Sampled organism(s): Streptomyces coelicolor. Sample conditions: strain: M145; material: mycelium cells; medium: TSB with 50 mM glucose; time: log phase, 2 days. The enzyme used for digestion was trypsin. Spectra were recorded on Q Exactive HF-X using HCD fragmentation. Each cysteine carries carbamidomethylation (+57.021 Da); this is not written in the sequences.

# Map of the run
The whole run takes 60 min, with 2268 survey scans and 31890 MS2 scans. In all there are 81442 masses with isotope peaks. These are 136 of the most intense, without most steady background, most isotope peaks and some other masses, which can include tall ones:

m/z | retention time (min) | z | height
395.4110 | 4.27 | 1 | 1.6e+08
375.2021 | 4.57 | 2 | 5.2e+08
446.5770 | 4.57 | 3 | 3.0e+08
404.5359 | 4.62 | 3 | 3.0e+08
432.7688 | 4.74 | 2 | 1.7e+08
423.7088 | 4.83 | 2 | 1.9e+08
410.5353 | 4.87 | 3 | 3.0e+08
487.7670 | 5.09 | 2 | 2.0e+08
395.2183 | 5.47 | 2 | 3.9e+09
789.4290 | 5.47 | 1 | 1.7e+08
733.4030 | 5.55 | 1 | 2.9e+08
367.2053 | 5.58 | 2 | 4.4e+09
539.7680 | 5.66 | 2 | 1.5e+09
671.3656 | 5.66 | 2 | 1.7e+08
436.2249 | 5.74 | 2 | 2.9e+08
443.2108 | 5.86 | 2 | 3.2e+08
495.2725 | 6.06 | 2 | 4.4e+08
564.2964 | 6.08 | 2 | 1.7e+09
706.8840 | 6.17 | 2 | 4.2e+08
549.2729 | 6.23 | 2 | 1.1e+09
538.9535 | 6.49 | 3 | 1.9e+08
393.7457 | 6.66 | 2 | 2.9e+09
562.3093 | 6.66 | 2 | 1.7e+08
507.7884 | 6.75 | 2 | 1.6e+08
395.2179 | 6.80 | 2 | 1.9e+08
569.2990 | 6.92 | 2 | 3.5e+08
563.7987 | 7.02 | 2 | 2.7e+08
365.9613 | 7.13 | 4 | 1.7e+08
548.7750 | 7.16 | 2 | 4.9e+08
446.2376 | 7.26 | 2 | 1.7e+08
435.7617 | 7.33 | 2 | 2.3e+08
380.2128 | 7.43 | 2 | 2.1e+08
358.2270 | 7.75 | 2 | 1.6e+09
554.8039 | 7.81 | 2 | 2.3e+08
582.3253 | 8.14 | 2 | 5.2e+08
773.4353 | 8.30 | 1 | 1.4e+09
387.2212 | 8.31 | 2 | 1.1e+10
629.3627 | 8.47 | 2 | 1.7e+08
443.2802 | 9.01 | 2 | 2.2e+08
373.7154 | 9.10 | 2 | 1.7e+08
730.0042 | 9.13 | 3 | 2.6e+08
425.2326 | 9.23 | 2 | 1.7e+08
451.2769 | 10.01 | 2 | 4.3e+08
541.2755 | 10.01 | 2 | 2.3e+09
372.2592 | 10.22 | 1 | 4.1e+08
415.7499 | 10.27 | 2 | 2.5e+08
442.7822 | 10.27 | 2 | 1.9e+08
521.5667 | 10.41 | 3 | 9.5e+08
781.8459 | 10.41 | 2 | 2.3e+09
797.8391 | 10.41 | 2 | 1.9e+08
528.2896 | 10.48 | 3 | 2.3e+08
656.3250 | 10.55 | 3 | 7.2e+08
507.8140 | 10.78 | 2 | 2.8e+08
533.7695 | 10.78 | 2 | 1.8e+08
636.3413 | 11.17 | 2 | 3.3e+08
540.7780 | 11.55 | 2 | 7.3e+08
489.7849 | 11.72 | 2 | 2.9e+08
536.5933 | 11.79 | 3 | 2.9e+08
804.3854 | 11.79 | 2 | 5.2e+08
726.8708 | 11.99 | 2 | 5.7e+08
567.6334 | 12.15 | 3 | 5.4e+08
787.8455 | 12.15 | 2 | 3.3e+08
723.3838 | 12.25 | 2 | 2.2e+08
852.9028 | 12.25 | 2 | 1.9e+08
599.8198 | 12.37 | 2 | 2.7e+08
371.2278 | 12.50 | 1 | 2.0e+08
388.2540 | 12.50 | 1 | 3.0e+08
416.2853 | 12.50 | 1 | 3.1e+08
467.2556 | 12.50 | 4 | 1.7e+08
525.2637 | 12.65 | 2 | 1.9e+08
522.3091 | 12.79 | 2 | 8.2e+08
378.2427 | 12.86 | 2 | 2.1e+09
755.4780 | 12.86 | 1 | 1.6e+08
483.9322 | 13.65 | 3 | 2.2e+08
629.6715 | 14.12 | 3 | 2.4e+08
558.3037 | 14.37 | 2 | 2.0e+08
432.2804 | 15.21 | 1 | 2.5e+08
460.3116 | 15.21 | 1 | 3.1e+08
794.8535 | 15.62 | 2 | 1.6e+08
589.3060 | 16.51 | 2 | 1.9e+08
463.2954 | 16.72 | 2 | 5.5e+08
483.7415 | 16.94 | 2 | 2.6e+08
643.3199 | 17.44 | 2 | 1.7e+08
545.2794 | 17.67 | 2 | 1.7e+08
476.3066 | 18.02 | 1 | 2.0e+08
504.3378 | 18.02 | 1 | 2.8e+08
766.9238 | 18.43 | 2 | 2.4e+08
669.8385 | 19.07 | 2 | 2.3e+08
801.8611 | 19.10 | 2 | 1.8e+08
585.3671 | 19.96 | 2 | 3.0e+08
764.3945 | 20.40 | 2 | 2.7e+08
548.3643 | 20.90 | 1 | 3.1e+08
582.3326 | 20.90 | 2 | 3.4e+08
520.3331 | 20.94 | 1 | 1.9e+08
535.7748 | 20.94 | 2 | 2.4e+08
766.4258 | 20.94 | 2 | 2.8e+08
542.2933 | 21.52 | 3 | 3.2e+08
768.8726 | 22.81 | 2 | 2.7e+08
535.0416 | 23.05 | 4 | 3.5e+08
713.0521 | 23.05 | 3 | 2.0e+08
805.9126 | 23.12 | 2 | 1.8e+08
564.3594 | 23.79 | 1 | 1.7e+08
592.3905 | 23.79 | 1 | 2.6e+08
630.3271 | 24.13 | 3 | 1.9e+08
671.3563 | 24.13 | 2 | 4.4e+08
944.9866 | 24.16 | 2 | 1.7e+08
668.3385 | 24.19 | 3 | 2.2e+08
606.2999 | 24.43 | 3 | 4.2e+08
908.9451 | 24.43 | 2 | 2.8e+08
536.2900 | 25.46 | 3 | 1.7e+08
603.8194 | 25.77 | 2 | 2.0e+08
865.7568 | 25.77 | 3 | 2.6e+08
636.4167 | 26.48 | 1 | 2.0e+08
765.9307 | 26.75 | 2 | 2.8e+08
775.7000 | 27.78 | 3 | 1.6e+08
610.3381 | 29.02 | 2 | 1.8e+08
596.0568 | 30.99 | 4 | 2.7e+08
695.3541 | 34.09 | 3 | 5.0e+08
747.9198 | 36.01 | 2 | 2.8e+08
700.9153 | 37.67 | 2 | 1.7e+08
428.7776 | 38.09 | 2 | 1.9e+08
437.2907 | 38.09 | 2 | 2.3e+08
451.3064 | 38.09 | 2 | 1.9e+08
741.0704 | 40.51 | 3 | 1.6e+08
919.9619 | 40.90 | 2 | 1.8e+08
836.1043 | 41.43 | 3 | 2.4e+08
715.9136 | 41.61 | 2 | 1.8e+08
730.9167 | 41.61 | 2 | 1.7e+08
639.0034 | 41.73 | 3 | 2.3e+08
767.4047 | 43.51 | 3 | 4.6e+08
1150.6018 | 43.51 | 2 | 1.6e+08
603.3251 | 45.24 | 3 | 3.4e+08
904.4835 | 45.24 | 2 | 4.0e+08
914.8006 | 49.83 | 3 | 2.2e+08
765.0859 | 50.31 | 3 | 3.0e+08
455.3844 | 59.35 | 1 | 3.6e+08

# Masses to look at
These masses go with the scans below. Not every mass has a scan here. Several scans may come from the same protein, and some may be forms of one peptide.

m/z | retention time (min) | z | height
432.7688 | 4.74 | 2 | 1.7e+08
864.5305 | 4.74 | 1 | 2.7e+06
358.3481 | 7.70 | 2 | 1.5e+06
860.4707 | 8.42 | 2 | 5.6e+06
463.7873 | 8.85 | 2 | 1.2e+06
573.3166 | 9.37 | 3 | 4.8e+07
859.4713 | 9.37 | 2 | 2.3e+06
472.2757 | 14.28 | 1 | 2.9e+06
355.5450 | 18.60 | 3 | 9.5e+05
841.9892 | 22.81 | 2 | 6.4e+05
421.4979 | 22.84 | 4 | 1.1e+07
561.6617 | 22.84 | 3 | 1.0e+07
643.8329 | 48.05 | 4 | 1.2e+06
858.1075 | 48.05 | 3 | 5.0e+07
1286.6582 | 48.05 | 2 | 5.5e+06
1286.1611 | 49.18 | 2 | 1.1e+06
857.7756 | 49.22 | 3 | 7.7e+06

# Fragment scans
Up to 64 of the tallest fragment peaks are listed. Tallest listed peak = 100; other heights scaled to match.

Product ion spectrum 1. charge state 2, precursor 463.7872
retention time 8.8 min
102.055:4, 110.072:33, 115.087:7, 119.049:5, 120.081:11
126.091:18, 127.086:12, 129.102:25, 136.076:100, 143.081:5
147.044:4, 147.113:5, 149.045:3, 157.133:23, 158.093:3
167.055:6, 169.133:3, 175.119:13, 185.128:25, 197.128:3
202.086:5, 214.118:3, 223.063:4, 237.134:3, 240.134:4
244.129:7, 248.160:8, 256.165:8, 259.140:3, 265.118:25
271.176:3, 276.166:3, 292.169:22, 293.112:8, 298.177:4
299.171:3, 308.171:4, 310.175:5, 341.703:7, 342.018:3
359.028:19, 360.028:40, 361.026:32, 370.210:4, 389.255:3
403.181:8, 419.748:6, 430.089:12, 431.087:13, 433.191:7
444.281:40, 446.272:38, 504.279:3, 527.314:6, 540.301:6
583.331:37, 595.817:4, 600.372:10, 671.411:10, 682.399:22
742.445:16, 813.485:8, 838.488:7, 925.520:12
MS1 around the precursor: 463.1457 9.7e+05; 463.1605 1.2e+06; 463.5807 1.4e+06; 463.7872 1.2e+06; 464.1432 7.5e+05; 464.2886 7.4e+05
Candidate: IAAAGVPVTK
Probability correct: 99%
Competing matches: none
Identified fragments:
m/z 147.113: y1+
m/z 248.160: y2+
m/z 444.281: y4+
m/z 600.372: y6+
m/z 671.411: y7+
m/z 742.445: y8+
m/z 813.485: y9+
m/z 185.128: b2+
m/z 256.165: b3+
m/z 129.102: y1-H2O+
m/z 157.133: a2+

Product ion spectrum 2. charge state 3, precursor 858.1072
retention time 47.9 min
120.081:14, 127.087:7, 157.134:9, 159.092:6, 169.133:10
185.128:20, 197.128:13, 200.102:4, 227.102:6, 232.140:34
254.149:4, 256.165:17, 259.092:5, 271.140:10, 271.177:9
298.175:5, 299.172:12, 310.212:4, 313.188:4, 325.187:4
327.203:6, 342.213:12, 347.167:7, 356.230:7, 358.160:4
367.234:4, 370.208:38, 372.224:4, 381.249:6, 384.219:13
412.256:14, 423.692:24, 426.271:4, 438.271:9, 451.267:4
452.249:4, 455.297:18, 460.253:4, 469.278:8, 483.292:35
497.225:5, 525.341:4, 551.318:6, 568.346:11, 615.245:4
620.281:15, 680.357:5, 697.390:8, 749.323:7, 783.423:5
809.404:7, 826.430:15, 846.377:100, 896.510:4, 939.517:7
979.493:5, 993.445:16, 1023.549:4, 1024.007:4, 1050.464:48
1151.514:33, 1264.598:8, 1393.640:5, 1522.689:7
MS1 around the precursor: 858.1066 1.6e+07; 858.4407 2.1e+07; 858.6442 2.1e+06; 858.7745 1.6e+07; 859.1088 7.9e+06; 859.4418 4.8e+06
Candidate: unidentified

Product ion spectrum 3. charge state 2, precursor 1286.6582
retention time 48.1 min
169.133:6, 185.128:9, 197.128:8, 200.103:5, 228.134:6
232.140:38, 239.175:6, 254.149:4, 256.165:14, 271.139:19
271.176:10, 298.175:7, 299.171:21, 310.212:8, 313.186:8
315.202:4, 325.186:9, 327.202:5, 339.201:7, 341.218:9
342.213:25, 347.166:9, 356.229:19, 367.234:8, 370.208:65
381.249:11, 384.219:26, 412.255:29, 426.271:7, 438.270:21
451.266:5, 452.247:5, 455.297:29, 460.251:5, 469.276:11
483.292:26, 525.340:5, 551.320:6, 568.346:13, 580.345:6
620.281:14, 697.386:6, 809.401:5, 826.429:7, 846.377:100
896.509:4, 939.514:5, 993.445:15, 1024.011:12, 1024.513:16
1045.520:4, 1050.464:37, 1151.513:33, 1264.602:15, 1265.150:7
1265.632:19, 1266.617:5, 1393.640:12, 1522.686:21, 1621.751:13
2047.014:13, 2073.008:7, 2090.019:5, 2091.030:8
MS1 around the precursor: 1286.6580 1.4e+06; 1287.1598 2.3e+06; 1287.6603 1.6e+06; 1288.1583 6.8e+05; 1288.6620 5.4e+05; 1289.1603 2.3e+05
Relative to scan 1, the neutral mass is about 1645.74 Da heavier. The peaks in common include scan 1's b2+ and b3+. Moved by the same mass: that scan's y4+ to 2090.019 (y18+ here).
Candidate: IAAAGVPVTK(carb)VEELTGFPECLDGR
Probability correct: 90%
Competing matches: none
Identified fragments:
m/z 232.140: y2+
m/z 347.166: y3+
m/z 460.251: y4+
m/z 620.281: y5+
m/z 846.377: y7+
m/z 993.445: y8+
m/z 1050.464: y9+
m/z 1151.513: y10+
m/z 1264.602: y11+
m/z 1393.640: y12+
m/z 1522.686: y13+
m/z 1621.751: y14+
m/z 2090.019: y18+
m/z 1045.520: y18++
m/z 185.128: b2+
m/z 256.165: b3+
m/z 327.202: b4+
m/z 384.219: b5+
m/z 483.292: b6+
m/z 580.345: b7+
m/z 2073.008: y18-NH3+
m/z 356.229: a5+
m/z 455.297: a6+
m/z 169.133: internal VP-CO
m/z 197.128: internal VP
m/z 200.103: internal AAG
m/z 228.134: internal AGV
m/z 254.149: internal GVP
m/z 271.139: internal AAAG
m/z 271.176: internal K(carb)V
m/z 298.175: internal PVT
m/z 299.171: internal AAGV
m/z 325.186: internal AGVP
m/z 469.276: internal PVTK(carb)
m/z 568.346: internal PVTK(carb)V
m/z 697.386: internal PVTK(carb)VE
m/z 2091.030: y18+ isotope

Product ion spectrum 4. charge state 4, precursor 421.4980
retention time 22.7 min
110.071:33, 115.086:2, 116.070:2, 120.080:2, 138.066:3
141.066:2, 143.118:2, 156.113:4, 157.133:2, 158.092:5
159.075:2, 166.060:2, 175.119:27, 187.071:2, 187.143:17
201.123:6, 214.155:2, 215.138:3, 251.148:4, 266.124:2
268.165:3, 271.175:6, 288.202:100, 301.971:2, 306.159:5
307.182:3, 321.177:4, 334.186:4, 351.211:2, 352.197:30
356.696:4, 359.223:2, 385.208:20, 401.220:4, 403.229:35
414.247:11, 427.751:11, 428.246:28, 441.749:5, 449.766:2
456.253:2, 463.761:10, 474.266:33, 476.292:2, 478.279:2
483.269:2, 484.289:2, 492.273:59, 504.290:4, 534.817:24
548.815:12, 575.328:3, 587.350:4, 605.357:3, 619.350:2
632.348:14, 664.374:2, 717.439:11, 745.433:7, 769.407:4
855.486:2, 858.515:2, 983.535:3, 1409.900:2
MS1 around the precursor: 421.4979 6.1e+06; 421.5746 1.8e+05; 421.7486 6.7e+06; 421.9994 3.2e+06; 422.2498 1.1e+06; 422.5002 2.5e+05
Candidate: TLHPK(ac)VHAGILADLR
Probability correct: 99%
Competing matches: none
Identified fragments:
m/z 175.119: y1+
m/z 288.202: y2+
m/z 403.229: y3+
m/z 474.266: y4+
m/z 587.350: y5+
m/z 215.138: b2+
m/z 352.197: b3+
m/z 619.350: b5+
m/z 855.486: b7+
m/z 428.246: b7++
m/z 463.761: b8++
m/z 983.535: b9+
m/z 492.273: b9++
m/z 548.815: b10++
m/z 605.357: b11++
m/z 158.092: y1-NH3+
m/z 271.175: y2-NH3+
m/z 456.253: y4-H2O+
m/z 334.186: b3-H2O+
m/z 483.269: b9-H2O++
m/z 187.143: a2+
m/z 159.075: internal AD-CO
m/z 187.071: internal AD
m/z 251.148: internal LH
m/z 266.124: internal HAG
m/z 268.165: internal PK(ac)
m/z 478.279: internal K(ac)VHA
m/z 504.290: internal HPK(ac)V
m/z 575.328: internal PK(ac)VHA
m/z 632.348: internal PK(ac)VHAG
m/z 110.071: imm H
m/z 143.118: imm K(ac)

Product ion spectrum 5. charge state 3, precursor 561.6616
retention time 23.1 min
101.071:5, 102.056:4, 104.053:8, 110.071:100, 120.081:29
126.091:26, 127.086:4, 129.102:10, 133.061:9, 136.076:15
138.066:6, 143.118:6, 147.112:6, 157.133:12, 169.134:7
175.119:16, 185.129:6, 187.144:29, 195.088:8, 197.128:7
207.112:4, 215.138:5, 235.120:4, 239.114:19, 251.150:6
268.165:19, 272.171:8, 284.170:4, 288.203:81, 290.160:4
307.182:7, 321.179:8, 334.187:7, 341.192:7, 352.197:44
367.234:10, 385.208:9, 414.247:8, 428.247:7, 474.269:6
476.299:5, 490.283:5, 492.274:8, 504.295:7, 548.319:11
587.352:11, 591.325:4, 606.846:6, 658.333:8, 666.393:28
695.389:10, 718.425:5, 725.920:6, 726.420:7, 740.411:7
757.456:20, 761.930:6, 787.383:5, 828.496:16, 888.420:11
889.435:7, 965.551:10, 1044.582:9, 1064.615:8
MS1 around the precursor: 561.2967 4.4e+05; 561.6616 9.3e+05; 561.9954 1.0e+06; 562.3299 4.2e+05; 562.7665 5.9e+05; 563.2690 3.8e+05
Same neutral mass as scan 4, at another charge and at about the same time. The peaks in common include scan 4's b2+, b3+, b7++, b9++, y1+, y2+, y4+ and y5+.
Candidate: TLHPK(ac)VHAGILADLR
Probability correct: 99%
Competing matches: none
Identified fragments:
m/z 175.119: y1+
m/z 288.203: y2+
m/z 474.269: y4+
m/z 587.352: y5+
m/z 757.456: y7+
m/z 828.496: y8+
m/z 965.551: y9+
m/z 1064.615: y10+
m/z 666.393: y12++
m/z 490.283: y13+++
m/z 215.138: b2+
m/z 352.197: b3+
m/z 718.425: b6+
m/z 428.247: b7++
m/z 492.274: b9++
m/z 725.920: y13-H2O++
m/z 197.128: b2-H2O+
m/z 334.187: b3-H2O+
m/z 187.144: a2+
m/z 157.133: internal LA-CO
m/z 185.129: internal LA
m/z 235.120: internal HP
m/z 251.150: internal LH
m/z 268.165: internal PK(ac)
m/z 367.234: internal PK(ac)V
m/z 504.295: internal HPK(ac)V
m/z 110.071: imm H
m/z 126.091: imm K(ac)-NH3
m/z 143.118: imm K(ac)
m/z 726.420: y13-H2O++ isotope
Another precursor seems to contribute: THIPVFVTESMVGHK/3 at m/z 561.30, with y1+ 147.112, b2+ 239.114, y2+ 284.170, y3+ 341.192, b5+ 548.319, y6+ 658.333, b6+ 695.389, y8+ 888.420

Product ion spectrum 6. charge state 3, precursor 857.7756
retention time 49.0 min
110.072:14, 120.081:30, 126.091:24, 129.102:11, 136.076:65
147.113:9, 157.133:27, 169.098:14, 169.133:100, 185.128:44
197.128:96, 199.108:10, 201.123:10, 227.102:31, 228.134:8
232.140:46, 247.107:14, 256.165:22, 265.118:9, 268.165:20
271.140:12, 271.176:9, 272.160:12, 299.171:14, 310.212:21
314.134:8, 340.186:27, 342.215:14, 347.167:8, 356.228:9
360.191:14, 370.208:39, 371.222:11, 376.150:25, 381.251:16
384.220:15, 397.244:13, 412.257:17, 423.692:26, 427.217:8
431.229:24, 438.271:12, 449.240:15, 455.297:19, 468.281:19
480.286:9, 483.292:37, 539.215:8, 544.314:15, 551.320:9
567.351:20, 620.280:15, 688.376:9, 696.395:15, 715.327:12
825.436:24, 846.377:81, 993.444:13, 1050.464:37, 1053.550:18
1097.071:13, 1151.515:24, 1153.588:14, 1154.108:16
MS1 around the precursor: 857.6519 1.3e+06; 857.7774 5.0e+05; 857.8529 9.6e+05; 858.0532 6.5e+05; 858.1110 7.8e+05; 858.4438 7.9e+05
Relative to scan 3, this peptide measures about 1.00 Da lighter. Recurring here: that scan's b6+, y2+, y3+, y5+, y7+, y8+, y9+ and y10+.
Candidate: IAAAGVPVTK(ac)VEELTGFPECLDGR
Probability correct: 90%
Competing matches: none
Identified fragments:
m/z 232.140: y2+
m/z 347.167: y3+
m/z 620.280: y5+
m/z 846.377: y7+
m/z 423.692: y7++
m/z 993.444: y8+
m/z 1050.464: y9+
m/z 1151.515: y10+
m/z 185.128: b2+
m/z 256.165: b3+
m/z 384.220: b5+
m/z 483.292: b6+
m/z 157.133: a2+
m/z 356.228: a5+
m/z 455.297: a6+
m/z 228.134: internal AGV
m/z 271.140: internal AAAG
m/z 272.160: internal LTG
m/z 299.171: internal AAGV
m/z 397.244: internal VPVT
m/z 468.281: internal PVTK(ac)
m/z 567.351: internal PVTK(ac)V
m/z 696.395: internal PVTK(ac)VE
m/z 120.081: imm F
m/z 126.091: imm K(ac)-NH3

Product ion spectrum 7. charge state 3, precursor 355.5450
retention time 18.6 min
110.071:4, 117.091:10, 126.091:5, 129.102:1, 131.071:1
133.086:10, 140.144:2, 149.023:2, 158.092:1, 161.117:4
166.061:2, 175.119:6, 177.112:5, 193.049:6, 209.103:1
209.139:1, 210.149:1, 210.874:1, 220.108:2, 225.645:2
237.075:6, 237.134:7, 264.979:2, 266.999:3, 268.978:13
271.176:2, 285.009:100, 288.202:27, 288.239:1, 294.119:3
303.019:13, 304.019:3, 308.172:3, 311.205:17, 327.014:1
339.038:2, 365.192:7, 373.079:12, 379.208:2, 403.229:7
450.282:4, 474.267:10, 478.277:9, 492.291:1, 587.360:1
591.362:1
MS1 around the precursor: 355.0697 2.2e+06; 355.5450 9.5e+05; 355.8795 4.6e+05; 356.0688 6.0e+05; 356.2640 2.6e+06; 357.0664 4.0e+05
Compared with scan 4, the neutral mass is about 618.35 Da lighter. Shared peaks include scan 4's y1+, y2+, y3+ and y4+. Shifted by that mass: that scan's b7+ to 237.134 (b2+ here), b9+ to 365.192 (b4+ here).
Candidate: VHAGILADLR
Probability correct: 99%
Competing matches: none
Identified fragments:
m/z 175.119: y1+
m/z 288.202: y2+
m/z 403.229: y3+
m/z 474.267: y4+
m/z 237.134: b2+
m/z 308.172: b3+
m/z 365.192: b4+
m/z 478.277: b5+
m/z 591.362: b6+
m/z 158.092: y1-NH3+
m/z 271.176: y2-NH3+
m/z 209.139: a2+
m/z 450.282: a5+
m/z 379.208: internal HAGI
m/z 110.071: imm H

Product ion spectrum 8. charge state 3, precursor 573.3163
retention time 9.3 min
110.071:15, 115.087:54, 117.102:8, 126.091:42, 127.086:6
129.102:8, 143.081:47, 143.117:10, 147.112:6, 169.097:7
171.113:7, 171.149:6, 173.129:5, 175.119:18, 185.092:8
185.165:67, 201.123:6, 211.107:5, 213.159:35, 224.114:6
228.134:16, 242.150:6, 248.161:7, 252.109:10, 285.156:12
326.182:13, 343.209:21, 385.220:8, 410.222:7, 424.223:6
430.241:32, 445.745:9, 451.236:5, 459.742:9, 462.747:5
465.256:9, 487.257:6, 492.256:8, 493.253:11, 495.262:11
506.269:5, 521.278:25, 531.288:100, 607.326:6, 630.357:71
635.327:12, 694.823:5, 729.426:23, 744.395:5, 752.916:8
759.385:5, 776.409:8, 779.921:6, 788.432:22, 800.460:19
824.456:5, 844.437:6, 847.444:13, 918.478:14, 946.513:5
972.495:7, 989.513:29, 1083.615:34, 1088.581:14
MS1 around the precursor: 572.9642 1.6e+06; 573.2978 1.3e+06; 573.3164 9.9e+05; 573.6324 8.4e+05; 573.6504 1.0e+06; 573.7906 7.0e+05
Candidate: AAAK(ac)NHPSVAVVTSPAR
Probability correct: 99%
Competing matches: none
Identified fragments:
m/z 175.119: y1+
m/z 343.209: y3+
m/z 430.241: y4+
m/z 531.288: y5+
m/z 630.357: y6+
m/z 729.426: y7+
m/z 800.460: y8+
m/z 1083.615: y11+
m/z 752.916: y14++
m/z 788.432: y15++
m/z 143.081: b2+
m/z 635.327: b6+
m/z 918.478: b9+
m/z 459.742: b9++
m/z 989.513: b10+
m/z 495.262: b10++
m/z 1088.581: b11+
m/z 326.182: y3-NH3+
m/z 744.395: y14-NH3++
m/z 779.921: y15-NH3++
m/z 972.495: b10-NH3+
m/z 115.087: a2+
m/z 607.326: a6+
m/z 169.097: internal PA
m/z 171.113: internal VA
m/z 173.129: internal VT-CO
m/z 185.092: internal PS
m/z 201.123: internal VT
m/z 224.114: internal NH-CO
m/z 242.150: internal AK(ac)
m/z 252.109: internal NH
m/z 285.156: internal K(ac)N
m/z 493.253: internal AK(ac)NH
m/z 110.071: imm H
m/z 126.091: imm K(ac)-NH3
m/z 143.117: imm K(ac)

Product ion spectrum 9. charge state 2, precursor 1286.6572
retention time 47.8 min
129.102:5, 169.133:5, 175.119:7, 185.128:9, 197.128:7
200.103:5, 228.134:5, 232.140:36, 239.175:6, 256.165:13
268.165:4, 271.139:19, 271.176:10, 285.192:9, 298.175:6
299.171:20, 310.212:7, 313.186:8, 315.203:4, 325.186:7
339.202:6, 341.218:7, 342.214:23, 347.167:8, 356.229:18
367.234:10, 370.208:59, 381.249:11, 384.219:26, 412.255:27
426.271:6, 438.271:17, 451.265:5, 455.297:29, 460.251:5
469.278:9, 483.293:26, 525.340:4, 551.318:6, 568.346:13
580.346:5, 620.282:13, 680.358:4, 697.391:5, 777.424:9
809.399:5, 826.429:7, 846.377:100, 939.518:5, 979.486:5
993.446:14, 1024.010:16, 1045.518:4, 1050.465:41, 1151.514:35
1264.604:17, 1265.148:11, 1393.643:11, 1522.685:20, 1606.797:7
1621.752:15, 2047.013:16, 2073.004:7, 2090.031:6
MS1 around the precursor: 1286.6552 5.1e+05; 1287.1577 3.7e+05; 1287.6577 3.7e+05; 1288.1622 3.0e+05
Candidate: unidentified

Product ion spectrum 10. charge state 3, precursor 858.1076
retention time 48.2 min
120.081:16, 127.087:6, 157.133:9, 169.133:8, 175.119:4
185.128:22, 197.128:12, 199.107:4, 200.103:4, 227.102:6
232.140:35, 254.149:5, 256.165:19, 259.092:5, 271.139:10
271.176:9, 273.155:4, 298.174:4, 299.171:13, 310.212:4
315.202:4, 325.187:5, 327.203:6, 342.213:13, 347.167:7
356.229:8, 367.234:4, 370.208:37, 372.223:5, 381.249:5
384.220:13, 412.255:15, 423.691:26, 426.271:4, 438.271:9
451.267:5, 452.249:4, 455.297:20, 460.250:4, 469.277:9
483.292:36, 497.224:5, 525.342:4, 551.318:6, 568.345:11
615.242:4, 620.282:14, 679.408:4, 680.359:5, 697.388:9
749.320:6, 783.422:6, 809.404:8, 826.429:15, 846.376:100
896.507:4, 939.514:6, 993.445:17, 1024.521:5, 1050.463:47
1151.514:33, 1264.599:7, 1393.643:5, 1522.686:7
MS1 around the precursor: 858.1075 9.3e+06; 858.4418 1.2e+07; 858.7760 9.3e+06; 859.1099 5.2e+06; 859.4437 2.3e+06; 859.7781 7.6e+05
Candidate: no peptide assigned

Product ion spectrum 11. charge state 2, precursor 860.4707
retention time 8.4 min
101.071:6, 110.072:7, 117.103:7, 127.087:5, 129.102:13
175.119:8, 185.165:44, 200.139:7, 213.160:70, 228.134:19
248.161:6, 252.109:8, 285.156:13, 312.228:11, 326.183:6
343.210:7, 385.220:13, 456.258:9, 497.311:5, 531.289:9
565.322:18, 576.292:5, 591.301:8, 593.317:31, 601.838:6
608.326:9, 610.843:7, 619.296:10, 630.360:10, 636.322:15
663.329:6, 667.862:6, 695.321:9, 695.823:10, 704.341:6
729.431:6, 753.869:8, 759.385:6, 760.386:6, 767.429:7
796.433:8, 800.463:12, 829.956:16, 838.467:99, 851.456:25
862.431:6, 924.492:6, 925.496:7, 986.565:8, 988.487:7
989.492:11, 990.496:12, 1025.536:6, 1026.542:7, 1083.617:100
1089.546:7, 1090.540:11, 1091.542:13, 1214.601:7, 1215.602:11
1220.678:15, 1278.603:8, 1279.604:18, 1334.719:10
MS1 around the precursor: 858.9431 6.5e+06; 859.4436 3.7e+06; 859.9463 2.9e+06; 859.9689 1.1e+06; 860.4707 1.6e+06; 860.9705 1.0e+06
Candidate: AAAK(ac)NHPSVAVVTSPAR via the M+2 peak
Probability correct: 85%
Competing matches: AAAK(ac)N(deam)HPSVAVVTSPAR via the M+1 peak, probability 10%
The 1 Da shift has two readings: isotope or deamidation.
Identified fragments, taking the likeliest candidate:
m/z 175.119: y1+
m/z 343.210: y3+
m/z 531.289: y5+
m/z 630.360: y6+
m/z 729.431: y7+
m/z 800.463: y8+
m/z 986.565: y10+
m/z 1083.617: y11+
m/z 1220.678: y12+
m/z 610.843: y12++
m/z 1334.719: y13+
m/z 667.862: y13++
m/z 326.183: y3-NH3+
m/z 601.838: y12-H2O++
m/z 110.072: imm H

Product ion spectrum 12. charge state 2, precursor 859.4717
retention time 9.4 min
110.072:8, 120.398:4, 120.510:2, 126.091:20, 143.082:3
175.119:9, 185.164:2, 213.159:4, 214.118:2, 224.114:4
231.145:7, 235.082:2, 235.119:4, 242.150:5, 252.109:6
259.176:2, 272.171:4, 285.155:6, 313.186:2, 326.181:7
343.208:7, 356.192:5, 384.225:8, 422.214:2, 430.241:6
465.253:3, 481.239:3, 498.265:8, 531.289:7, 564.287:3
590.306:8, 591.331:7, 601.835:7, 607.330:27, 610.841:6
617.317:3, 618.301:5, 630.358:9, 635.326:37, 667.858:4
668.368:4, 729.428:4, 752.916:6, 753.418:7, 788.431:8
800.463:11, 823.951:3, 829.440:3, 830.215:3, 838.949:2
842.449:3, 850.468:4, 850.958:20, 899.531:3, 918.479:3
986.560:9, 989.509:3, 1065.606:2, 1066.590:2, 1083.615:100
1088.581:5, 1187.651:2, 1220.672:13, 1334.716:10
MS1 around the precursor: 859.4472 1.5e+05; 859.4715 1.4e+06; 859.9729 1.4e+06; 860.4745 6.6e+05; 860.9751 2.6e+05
The same neutral mass as scan 8, in a different charge state and at about the same time. Shared peaks include scan 8's y4+, y5+, y6+, y7+, y8+, y11+, y14++ and y15++.
Candidate: AAAK(ac)NHPSVAVVTSPAR
Probability correct: 99%
Competing matches: none
Identified fragments:
m/z 175.119: y1+
m/z 343.208: y3+
m/z 430.241: y4+
m/z 531.289: y5+
m/z 630.358: y6+
m/z 729.428: y7+
m/z 800.463: y8+
m/z 899.531: y9+
m/z 986.560: y10+
m/z 1083.615: y11+
m/z 1220.672: y12+
m/z 610.841: y12++
m/z 1334.716: y13+
m/z 667.858: y13++
m/z 752.916: y14++
m/z 788.431: y15++
m/z 823.951: y16++
m/z 143.082: b2+
m/z 214.118: b3+
m/z 384.225: b4+
m/z 498.265: b5+
m/z 635.326: b6+
m/z 918.479: b9+
m/z 989.509: b10+
m/z 1088.581: b11+
m/z 1187.651: b12+
m/z 326.181: y3-NH3+
m/z 1065.606: y11-H2O+
m/z 1066.590: y11-NH3+
m/z 601.835: y12-H2O++
m/z 481.239: b5-NH3+
m/z 617.317: b6-H2O+
m/z 618.301: b6-NH3+
m/z 607.330: a6+
m/z 850.468: precursor-H2O++
m/z 850.958: precursor-NH3++
m/z 224.114: internal NH-CO
m/z 235.119: internal HP
m/z 242.150: internal AK(ac)
m/z 252.109: internal NH
m/z 285.155: internal K(ac)N
m/z 313.186: internal AAK(ac)
m/z 356.192: internal AK(ac)N
m/z 422.214: internal K(ac)NH
m/z 110.072: imm H
m/z 126.091: imm K(ac)-NH3
m/z 753.418: y14++ isotope

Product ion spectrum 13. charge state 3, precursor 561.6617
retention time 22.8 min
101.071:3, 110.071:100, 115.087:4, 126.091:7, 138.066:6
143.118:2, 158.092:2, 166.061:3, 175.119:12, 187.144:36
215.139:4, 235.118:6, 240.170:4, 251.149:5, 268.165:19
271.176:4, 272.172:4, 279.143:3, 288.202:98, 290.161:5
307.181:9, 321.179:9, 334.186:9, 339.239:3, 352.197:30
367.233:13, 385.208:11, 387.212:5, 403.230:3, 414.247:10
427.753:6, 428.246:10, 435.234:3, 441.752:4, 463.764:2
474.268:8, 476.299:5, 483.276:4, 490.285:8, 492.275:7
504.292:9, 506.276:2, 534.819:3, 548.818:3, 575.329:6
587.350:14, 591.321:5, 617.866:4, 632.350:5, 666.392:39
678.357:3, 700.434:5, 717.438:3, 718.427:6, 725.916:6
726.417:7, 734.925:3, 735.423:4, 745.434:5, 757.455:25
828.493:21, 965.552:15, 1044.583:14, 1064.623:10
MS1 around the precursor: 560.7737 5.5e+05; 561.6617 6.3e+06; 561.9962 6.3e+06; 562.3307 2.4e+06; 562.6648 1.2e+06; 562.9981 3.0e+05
The same precursor as scan 5 and at about the same time. The peaks in common include scan 5's y4+, y5+, y7+, y8+, y9+, y10+, y12++ and y13+++.
Candidate: TLHPK(ac)VHAGILADLR
Probability correct: 99%
Competing matches: none
Identified fragments:
m/z 175.119: y1+
m/z 288.202: y2+
m/z 403.230: y3+
m/z 474.268: y4+
m/z 587.350: y5+
m/z 700.434: y6+
m/z 757.455: y7+
m/z 828.493: y8+
m/z 965.552: y9+
m/z 483.276: y9++
m/z 1064.623: y10+
m/z 617.866: y11++
m/z 666.392: y12++
m/z 734.925: y13++
m/z 490.285: y13+++
m/z 215.139: b2+
m/z 352.197: b3+
m/z 718.427: b6+
m/z 428.246: b7++
m/z 463.764: b8++
m/z 492.275: b9++
m/z 548.818: b10++
m/z 158.092: y1-NH3+
m/z 271.176: y2-NH3+
m/z 725.916: y13-H2O++
m/z 334.186: b3-H2O+
m/z 187.144: a2+
m/z 235.118: internal HP
m/z 240.170: internal PK(ac)-CO
m/z 251.149: internal LH
m/z 268.165: internal PK(ac)
m/z 367.233: internal PK(ac)V
m/z 504.292: internal HPK(ac)V
m/z 575.329: internal PK(ac)VHA
m/z 632.350: internal PK(ac)VHAG
m/z 110.071: imm H
m/z 126.091: imm K(ac)-NH3
m/z 143.118: imm K(ac)
m/z 726.417: y13-H2O++ isotope
m/z 735.423: y13++ isotope

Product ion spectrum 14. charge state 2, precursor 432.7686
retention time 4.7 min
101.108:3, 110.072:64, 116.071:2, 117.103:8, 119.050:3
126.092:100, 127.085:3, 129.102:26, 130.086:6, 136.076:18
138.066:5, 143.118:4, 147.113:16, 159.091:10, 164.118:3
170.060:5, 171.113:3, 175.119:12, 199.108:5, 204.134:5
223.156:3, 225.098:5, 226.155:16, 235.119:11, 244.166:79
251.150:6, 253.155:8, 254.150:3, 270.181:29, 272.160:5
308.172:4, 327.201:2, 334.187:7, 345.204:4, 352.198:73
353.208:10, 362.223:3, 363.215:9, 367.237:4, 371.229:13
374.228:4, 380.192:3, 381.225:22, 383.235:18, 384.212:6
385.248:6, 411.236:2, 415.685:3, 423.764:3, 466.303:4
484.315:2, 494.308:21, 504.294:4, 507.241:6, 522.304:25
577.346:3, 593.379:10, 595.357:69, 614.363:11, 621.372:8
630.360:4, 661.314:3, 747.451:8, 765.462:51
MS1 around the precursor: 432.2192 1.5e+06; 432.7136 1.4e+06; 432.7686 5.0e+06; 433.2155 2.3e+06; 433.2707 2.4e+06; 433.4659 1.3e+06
Candidate: VK(ac)TLHPK
Probability correct: 99%
Competing matches: none
Identified fragments:
m/z 147.113: y1+
m/z 244.166: y2+
m/z 381.225: y3+
m/z 494.308: y4+
m/z 595.357: y5+
m/z 765.462: y6+
m/z 383.235: y6++
m/z 270.181: b2+
m/z 371.229: b3+
m/z 484.315: b4+
m/z 621.372: b5+
m/z 129.102: y1-H2O+
m/z 130.086: y1-NH3+
m/z 226.155: y2-H2O+
m/z 363.215: y3-H2O+
m/z 577.346: y5-H2O+
m/z 747.451: y6-H2O+
m/z 374.228: y6-H2O++
m/z 253.155: b2-NH3+
m/z 466.303: b4-H2O+
m/z 593.379: a5+
m/z 423.764: precursor-H2O++
m/z 223.156: internal LH-CO
m/z 235.119: internal HP
m/z 251.150: internal LH
m/z 254.150: internal K(ac)T-H2O
m/z 272.160: internal K(ac)T
m/z 334.187: internal TLH-H2O
m/z 352.198: internal TLH
m/z 367.237: internal K(ac)TL-H2O
m/z 385.248: internal K(ac)TL
m/z 522.304: internal K(ac)TLH
m/z 101.108: imm K
m/z 110.072: imm H
m/z 126.092: imm K(ac)-NH3
m/z 143.118: imm K(ac)

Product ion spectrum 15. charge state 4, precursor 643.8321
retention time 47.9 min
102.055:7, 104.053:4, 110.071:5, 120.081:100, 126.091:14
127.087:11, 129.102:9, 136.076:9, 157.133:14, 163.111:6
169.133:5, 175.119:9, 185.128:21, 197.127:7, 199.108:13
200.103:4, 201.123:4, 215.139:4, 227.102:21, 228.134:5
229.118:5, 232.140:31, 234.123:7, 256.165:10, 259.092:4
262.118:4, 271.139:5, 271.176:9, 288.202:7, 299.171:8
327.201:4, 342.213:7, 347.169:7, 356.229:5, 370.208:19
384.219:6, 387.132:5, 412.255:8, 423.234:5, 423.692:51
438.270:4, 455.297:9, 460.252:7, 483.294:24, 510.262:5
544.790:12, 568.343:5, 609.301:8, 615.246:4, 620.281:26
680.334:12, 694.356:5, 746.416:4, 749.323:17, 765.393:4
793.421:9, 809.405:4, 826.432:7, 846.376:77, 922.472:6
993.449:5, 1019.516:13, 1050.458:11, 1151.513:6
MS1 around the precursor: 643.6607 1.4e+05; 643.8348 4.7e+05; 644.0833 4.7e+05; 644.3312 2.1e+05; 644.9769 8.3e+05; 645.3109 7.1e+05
Candidate: IAAAGVPVTK(ac)VEELTGFPECLDGR via the M+1 peak
Probability correct: 99%
Competing matches: none
Identified fragments:
m/z 175.119: y1+
m/z 232.140: y2+
m/z 347.169: y3+
m/z 460.252: y4+
m/z 620.281: y5+
m/z 749.323: y6+
m/z 846.376: y7+
m/z 423.692: y7++
m/z 993.449: y8+
m/z 1050.458: y9+
m/z 1151.513: y10+
m/z 185.128: b2+
m/z 256.165: b3+
m/z 327.201: b4+
m/z 384.219: b5+
m/z 483.294: b6+
m/z 157.133: a2+
m/z 356.229: a5+
m/z 455.297: a6+
m/z 169.133: internal VP-CO
m/z 197.127: internal VP
m/z 199.108: internal PE-CO
m/z 200.103: internal AAG
m/z 201.123: internal VT
m/z 215.139: internal LT
m/z 227.102: internal PE
m/z 228.134: internal AGV
m/z 229.118: internal VE
m/z 259.092: internal EE
m/z 271.139: internal AAAG
m/z 299.171: internal AAGV
m/z 387.132: internal PEC
m/z 615.246: internal PECLD
m/z 102.055: imm E
m/z 120.081: imm F
m/z 126.091: imm K(ac)-NH3

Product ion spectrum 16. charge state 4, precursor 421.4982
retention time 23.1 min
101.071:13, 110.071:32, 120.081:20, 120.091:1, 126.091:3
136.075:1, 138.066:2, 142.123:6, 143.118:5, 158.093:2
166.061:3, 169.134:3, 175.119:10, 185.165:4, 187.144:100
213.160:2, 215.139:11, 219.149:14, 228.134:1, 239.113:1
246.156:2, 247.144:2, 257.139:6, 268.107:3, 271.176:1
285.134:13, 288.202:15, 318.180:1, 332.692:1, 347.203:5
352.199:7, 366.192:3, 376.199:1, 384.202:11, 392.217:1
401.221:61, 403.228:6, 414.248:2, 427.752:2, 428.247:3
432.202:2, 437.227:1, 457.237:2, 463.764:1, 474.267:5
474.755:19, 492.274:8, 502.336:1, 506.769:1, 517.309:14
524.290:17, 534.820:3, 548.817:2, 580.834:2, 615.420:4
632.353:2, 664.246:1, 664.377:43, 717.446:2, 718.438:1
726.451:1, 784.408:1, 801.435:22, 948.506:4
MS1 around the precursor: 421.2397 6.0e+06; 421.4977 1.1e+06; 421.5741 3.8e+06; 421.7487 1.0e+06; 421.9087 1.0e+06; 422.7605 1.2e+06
The same neutral mass as scan 13, at another charge and at about the same time. Recurring here: that scan's b7++, b8++, b9++, b10++, y1+, y2+, y3+ and y4+.
Candidate: TLHPK(ac)VHAGILADLR
Probability correct: 99%
Competing matches: none
Identified fragments:
m/z 175.119: y1+
m/z 288.202: y2+
m/z 403.228: y3+
m/z 474.267: y4+
m/z 215.139: b2+
m/z 352.199: b3+
m/z 428.247: b7++
m/z 463.764: b8++
m/z 492.274: b9++
m/z 548.817: b10++
m/z 158.093: y1-NH3+
m/z 271.176: y2-NH3+
m/z 457.237: y4-NH3+
m/z 187.144: a2+
m/z 632.353: internal PK(ac)VHAG
m/z 110.071: imm H
m/z 126.091: imm K(ac)-NH3
m/z 143.118: imm K(ac)

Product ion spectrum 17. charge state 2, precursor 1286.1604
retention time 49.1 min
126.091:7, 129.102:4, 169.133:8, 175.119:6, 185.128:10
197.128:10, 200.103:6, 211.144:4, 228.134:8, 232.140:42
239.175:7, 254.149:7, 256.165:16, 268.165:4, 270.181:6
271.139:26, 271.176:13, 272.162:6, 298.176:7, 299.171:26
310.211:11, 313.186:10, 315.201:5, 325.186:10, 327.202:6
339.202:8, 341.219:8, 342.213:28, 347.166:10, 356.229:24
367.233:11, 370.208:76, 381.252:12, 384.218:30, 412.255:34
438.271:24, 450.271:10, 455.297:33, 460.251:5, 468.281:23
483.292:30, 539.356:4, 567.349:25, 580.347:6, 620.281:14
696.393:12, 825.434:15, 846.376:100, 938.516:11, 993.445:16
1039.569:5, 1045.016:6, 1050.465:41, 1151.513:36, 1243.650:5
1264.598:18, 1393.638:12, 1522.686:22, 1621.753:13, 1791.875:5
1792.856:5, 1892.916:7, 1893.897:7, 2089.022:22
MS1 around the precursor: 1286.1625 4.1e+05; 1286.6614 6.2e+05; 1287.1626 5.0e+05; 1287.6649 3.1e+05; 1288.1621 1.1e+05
The same neutral mass as scan 6, in a different charge state and at about the same time. Recurring here: scan 6's b6+, y2+, y3+, y5+, y7+, y8+, y9+ and y10+.
Candidate: IAAAGVPVTK(ac)VEELTGFPECLDGR
Probability correct: 99%
Competing matches: none
Identified fragments:
m/z 175.119: y1+
m/z 232.140: y2+
m/z 347.166: y3+
m/z 460.251: y4+
m/z 620.281: y5+
m/z 846.376: y7+
m/z 993.445: y8+
m/z 1050.465: y9+
m/z 1151.513: y10+
m/z 1264.598: y11+
m/z 1393.638: y12+
m/z 1522.686: y13+
m/z 1621.753: y14+
m/z 1892.916: y16+
m/z 2089.022: y18+
m/z 1045.016: y18++
m/z 185.128: b2+
m/z 256.165: b3+
m/z 327.202: b4+
m/z 483.292: b6+
m/z 580.347: b7+
m/z 455.297: a6+
m/z 169.133: internal VP-CO
m/z 197.128: internal VP
m/z 200.103: internal AAG
m/z 228.134: internal AGV
m/z 254.149: internal GVP
m/z 270.181: internal K(ac)V
m/z 271.139: internal AAAG
m/z 272.162: internal TK(ac)
m/z 298.176: internal PVT
m/z 299.171: internal AAGV
m/z 325.186: internal AGVP
m/z 468.281: internal PVTK(ac)
m/z 567.349: internal PVTK(ac)V
m/z 696.393: internal PVTK(ac)VE
m/z 126.091: imm K(ac)-NH3

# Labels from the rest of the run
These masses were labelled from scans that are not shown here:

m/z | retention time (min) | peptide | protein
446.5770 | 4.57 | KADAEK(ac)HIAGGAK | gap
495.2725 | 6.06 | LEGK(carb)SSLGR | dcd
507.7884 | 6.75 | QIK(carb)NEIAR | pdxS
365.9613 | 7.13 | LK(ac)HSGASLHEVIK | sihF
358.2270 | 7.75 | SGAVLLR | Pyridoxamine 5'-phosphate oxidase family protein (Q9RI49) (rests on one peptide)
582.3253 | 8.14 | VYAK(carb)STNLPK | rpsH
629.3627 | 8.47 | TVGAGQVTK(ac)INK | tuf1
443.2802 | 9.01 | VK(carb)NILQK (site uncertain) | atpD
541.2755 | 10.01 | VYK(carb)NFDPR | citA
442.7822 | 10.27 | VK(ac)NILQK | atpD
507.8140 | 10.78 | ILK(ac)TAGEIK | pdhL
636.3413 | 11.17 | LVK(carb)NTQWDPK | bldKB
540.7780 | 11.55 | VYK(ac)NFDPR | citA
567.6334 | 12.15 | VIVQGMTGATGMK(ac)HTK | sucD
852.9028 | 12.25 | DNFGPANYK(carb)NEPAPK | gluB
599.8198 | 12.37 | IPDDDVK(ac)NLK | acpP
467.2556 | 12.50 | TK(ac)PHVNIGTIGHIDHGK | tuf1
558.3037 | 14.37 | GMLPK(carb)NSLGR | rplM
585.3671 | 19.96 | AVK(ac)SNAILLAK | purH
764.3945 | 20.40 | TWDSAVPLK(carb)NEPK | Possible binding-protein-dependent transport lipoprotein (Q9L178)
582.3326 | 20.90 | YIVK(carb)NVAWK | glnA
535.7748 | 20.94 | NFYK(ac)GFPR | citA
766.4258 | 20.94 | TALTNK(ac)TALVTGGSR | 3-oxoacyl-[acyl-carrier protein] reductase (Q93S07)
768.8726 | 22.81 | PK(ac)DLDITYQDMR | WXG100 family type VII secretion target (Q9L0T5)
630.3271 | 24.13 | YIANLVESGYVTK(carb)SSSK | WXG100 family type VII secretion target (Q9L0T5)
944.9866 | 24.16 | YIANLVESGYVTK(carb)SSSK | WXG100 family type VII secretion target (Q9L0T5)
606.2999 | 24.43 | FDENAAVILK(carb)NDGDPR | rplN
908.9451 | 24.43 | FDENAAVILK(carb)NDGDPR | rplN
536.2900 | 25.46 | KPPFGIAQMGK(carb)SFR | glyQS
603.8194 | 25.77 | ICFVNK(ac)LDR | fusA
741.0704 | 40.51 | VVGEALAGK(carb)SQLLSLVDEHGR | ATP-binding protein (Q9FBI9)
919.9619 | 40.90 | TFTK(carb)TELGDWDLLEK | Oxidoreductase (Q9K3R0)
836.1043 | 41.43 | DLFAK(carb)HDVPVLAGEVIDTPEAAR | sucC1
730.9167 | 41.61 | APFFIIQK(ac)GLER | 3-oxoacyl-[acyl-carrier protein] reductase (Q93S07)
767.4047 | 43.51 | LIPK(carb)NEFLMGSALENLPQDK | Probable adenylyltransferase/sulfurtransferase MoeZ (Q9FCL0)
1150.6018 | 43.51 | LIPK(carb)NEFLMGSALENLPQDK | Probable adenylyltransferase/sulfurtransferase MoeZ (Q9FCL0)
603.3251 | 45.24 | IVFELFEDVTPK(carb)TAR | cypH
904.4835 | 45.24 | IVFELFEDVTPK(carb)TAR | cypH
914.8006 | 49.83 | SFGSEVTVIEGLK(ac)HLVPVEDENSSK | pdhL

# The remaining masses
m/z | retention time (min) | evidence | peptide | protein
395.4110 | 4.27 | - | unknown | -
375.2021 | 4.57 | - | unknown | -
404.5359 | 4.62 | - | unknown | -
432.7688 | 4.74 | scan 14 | VK(ac)TLHPK | purH
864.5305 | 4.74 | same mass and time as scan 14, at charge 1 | VK(ac)TLHPK | purH
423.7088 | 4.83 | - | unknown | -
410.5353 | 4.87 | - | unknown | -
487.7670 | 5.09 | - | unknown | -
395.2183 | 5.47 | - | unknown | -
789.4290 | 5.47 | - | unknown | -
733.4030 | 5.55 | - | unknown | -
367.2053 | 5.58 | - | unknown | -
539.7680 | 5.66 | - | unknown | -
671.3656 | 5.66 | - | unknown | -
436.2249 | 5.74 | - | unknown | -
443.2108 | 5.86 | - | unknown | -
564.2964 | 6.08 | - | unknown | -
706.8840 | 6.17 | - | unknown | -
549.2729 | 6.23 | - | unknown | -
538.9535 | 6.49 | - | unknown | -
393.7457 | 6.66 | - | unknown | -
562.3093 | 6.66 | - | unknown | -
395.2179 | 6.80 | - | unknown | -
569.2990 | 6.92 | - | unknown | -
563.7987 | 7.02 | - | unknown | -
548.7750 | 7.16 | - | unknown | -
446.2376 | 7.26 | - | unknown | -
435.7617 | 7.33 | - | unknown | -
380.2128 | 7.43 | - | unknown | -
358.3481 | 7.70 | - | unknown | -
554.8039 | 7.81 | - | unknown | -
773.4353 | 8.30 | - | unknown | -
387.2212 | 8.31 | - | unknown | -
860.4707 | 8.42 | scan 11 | AAAK(ac)NHPSVAVVTSPAR via the M+2 peak | purH
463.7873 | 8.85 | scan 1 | IAAAGVPVTK | purH
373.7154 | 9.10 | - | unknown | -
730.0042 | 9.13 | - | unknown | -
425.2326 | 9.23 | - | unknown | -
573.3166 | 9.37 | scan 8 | AAAK(ac)NHPSVAVVTSPAR | purH
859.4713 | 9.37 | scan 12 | AAAK(ac)NHPSVAVVTSPAR | purH
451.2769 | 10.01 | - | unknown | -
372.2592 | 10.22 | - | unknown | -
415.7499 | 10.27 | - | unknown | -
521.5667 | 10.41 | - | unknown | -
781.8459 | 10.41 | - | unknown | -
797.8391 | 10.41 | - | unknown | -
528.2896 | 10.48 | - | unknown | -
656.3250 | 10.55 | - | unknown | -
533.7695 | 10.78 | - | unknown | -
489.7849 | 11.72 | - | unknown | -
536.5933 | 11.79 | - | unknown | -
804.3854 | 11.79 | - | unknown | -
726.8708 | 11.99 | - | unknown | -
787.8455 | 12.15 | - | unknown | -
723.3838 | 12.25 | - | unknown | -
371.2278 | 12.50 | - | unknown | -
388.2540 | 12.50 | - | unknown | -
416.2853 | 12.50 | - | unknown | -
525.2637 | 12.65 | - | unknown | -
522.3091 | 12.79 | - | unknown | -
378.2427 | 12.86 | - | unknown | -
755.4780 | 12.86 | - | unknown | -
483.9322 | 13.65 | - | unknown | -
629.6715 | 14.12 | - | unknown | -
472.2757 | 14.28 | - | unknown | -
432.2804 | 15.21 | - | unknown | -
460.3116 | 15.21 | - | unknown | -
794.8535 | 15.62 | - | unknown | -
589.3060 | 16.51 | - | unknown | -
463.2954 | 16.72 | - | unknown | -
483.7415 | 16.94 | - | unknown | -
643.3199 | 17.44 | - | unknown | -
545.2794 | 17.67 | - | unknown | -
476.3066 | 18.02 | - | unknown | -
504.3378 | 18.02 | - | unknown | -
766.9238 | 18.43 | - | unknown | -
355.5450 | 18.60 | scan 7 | VHAGILADLR | purH
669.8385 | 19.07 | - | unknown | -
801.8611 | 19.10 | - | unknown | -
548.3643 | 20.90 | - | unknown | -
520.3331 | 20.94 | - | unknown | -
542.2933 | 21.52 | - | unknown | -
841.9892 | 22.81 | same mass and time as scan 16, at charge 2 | TLHPK(ac)VHAGILADLR | purH
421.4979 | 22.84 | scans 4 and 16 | TLHPK(ac)VHAGILADLR | purH
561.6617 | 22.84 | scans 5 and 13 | TLHPK(ac)VHAGILADLR | purH
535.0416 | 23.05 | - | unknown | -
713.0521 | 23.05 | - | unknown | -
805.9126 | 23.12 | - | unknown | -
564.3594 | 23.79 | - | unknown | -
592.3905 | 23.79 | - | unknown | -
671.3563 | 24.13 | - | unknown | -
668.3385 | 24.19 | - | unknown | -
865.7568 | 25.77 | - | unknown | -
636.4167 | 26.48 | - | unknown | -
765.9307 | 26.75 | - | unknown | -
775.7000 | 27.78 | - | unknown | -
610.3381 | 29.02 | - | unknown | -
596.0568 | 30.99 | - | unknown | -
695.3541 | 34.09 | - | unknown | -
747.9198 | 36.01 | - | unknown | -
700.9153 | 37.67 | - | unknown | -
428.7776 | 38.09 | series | likely a PEG-type polymer or detergent, in a series with steps of C2H4O | -
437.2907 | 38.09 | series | likely a PEG-type polymer or detergent, in a series with steps of C2H4O | -
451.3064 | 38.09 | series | likely a PEG-type polymer or detergent, in a series with steps of C2H4O | -
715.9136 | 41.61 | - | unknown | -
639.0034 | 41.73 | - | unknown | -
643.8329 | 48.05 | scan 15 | IAAAGVPVTK(ac)VEELTGFPECLDGR via the M+1 peak | purH
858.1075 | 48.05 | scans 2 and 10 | unknown | -
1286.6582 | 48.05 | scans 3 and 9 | IAAAGVPVTK(carb)VEELTGFPECLDGR | purH
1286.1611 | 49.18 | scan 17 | IAAAGVPVTK(ac)VEELTGFPECLDGR | purH
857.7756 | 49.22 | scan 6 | IAAAGVPVTK(ac)VEELTGFPECLDGR | purH
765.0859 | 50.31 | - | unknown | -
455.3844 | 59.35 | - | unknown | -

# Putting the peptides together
- Scans 1, 3, 4, 5, 6, 7, 8, 11, 12, 13, 14, 15, 16 and 17: 6 peptides of Bifunctional purine biosynthesis protein PurH (purH, Q9KY50). These scans cover residues 49-89 and 142-158 of its 523 residues.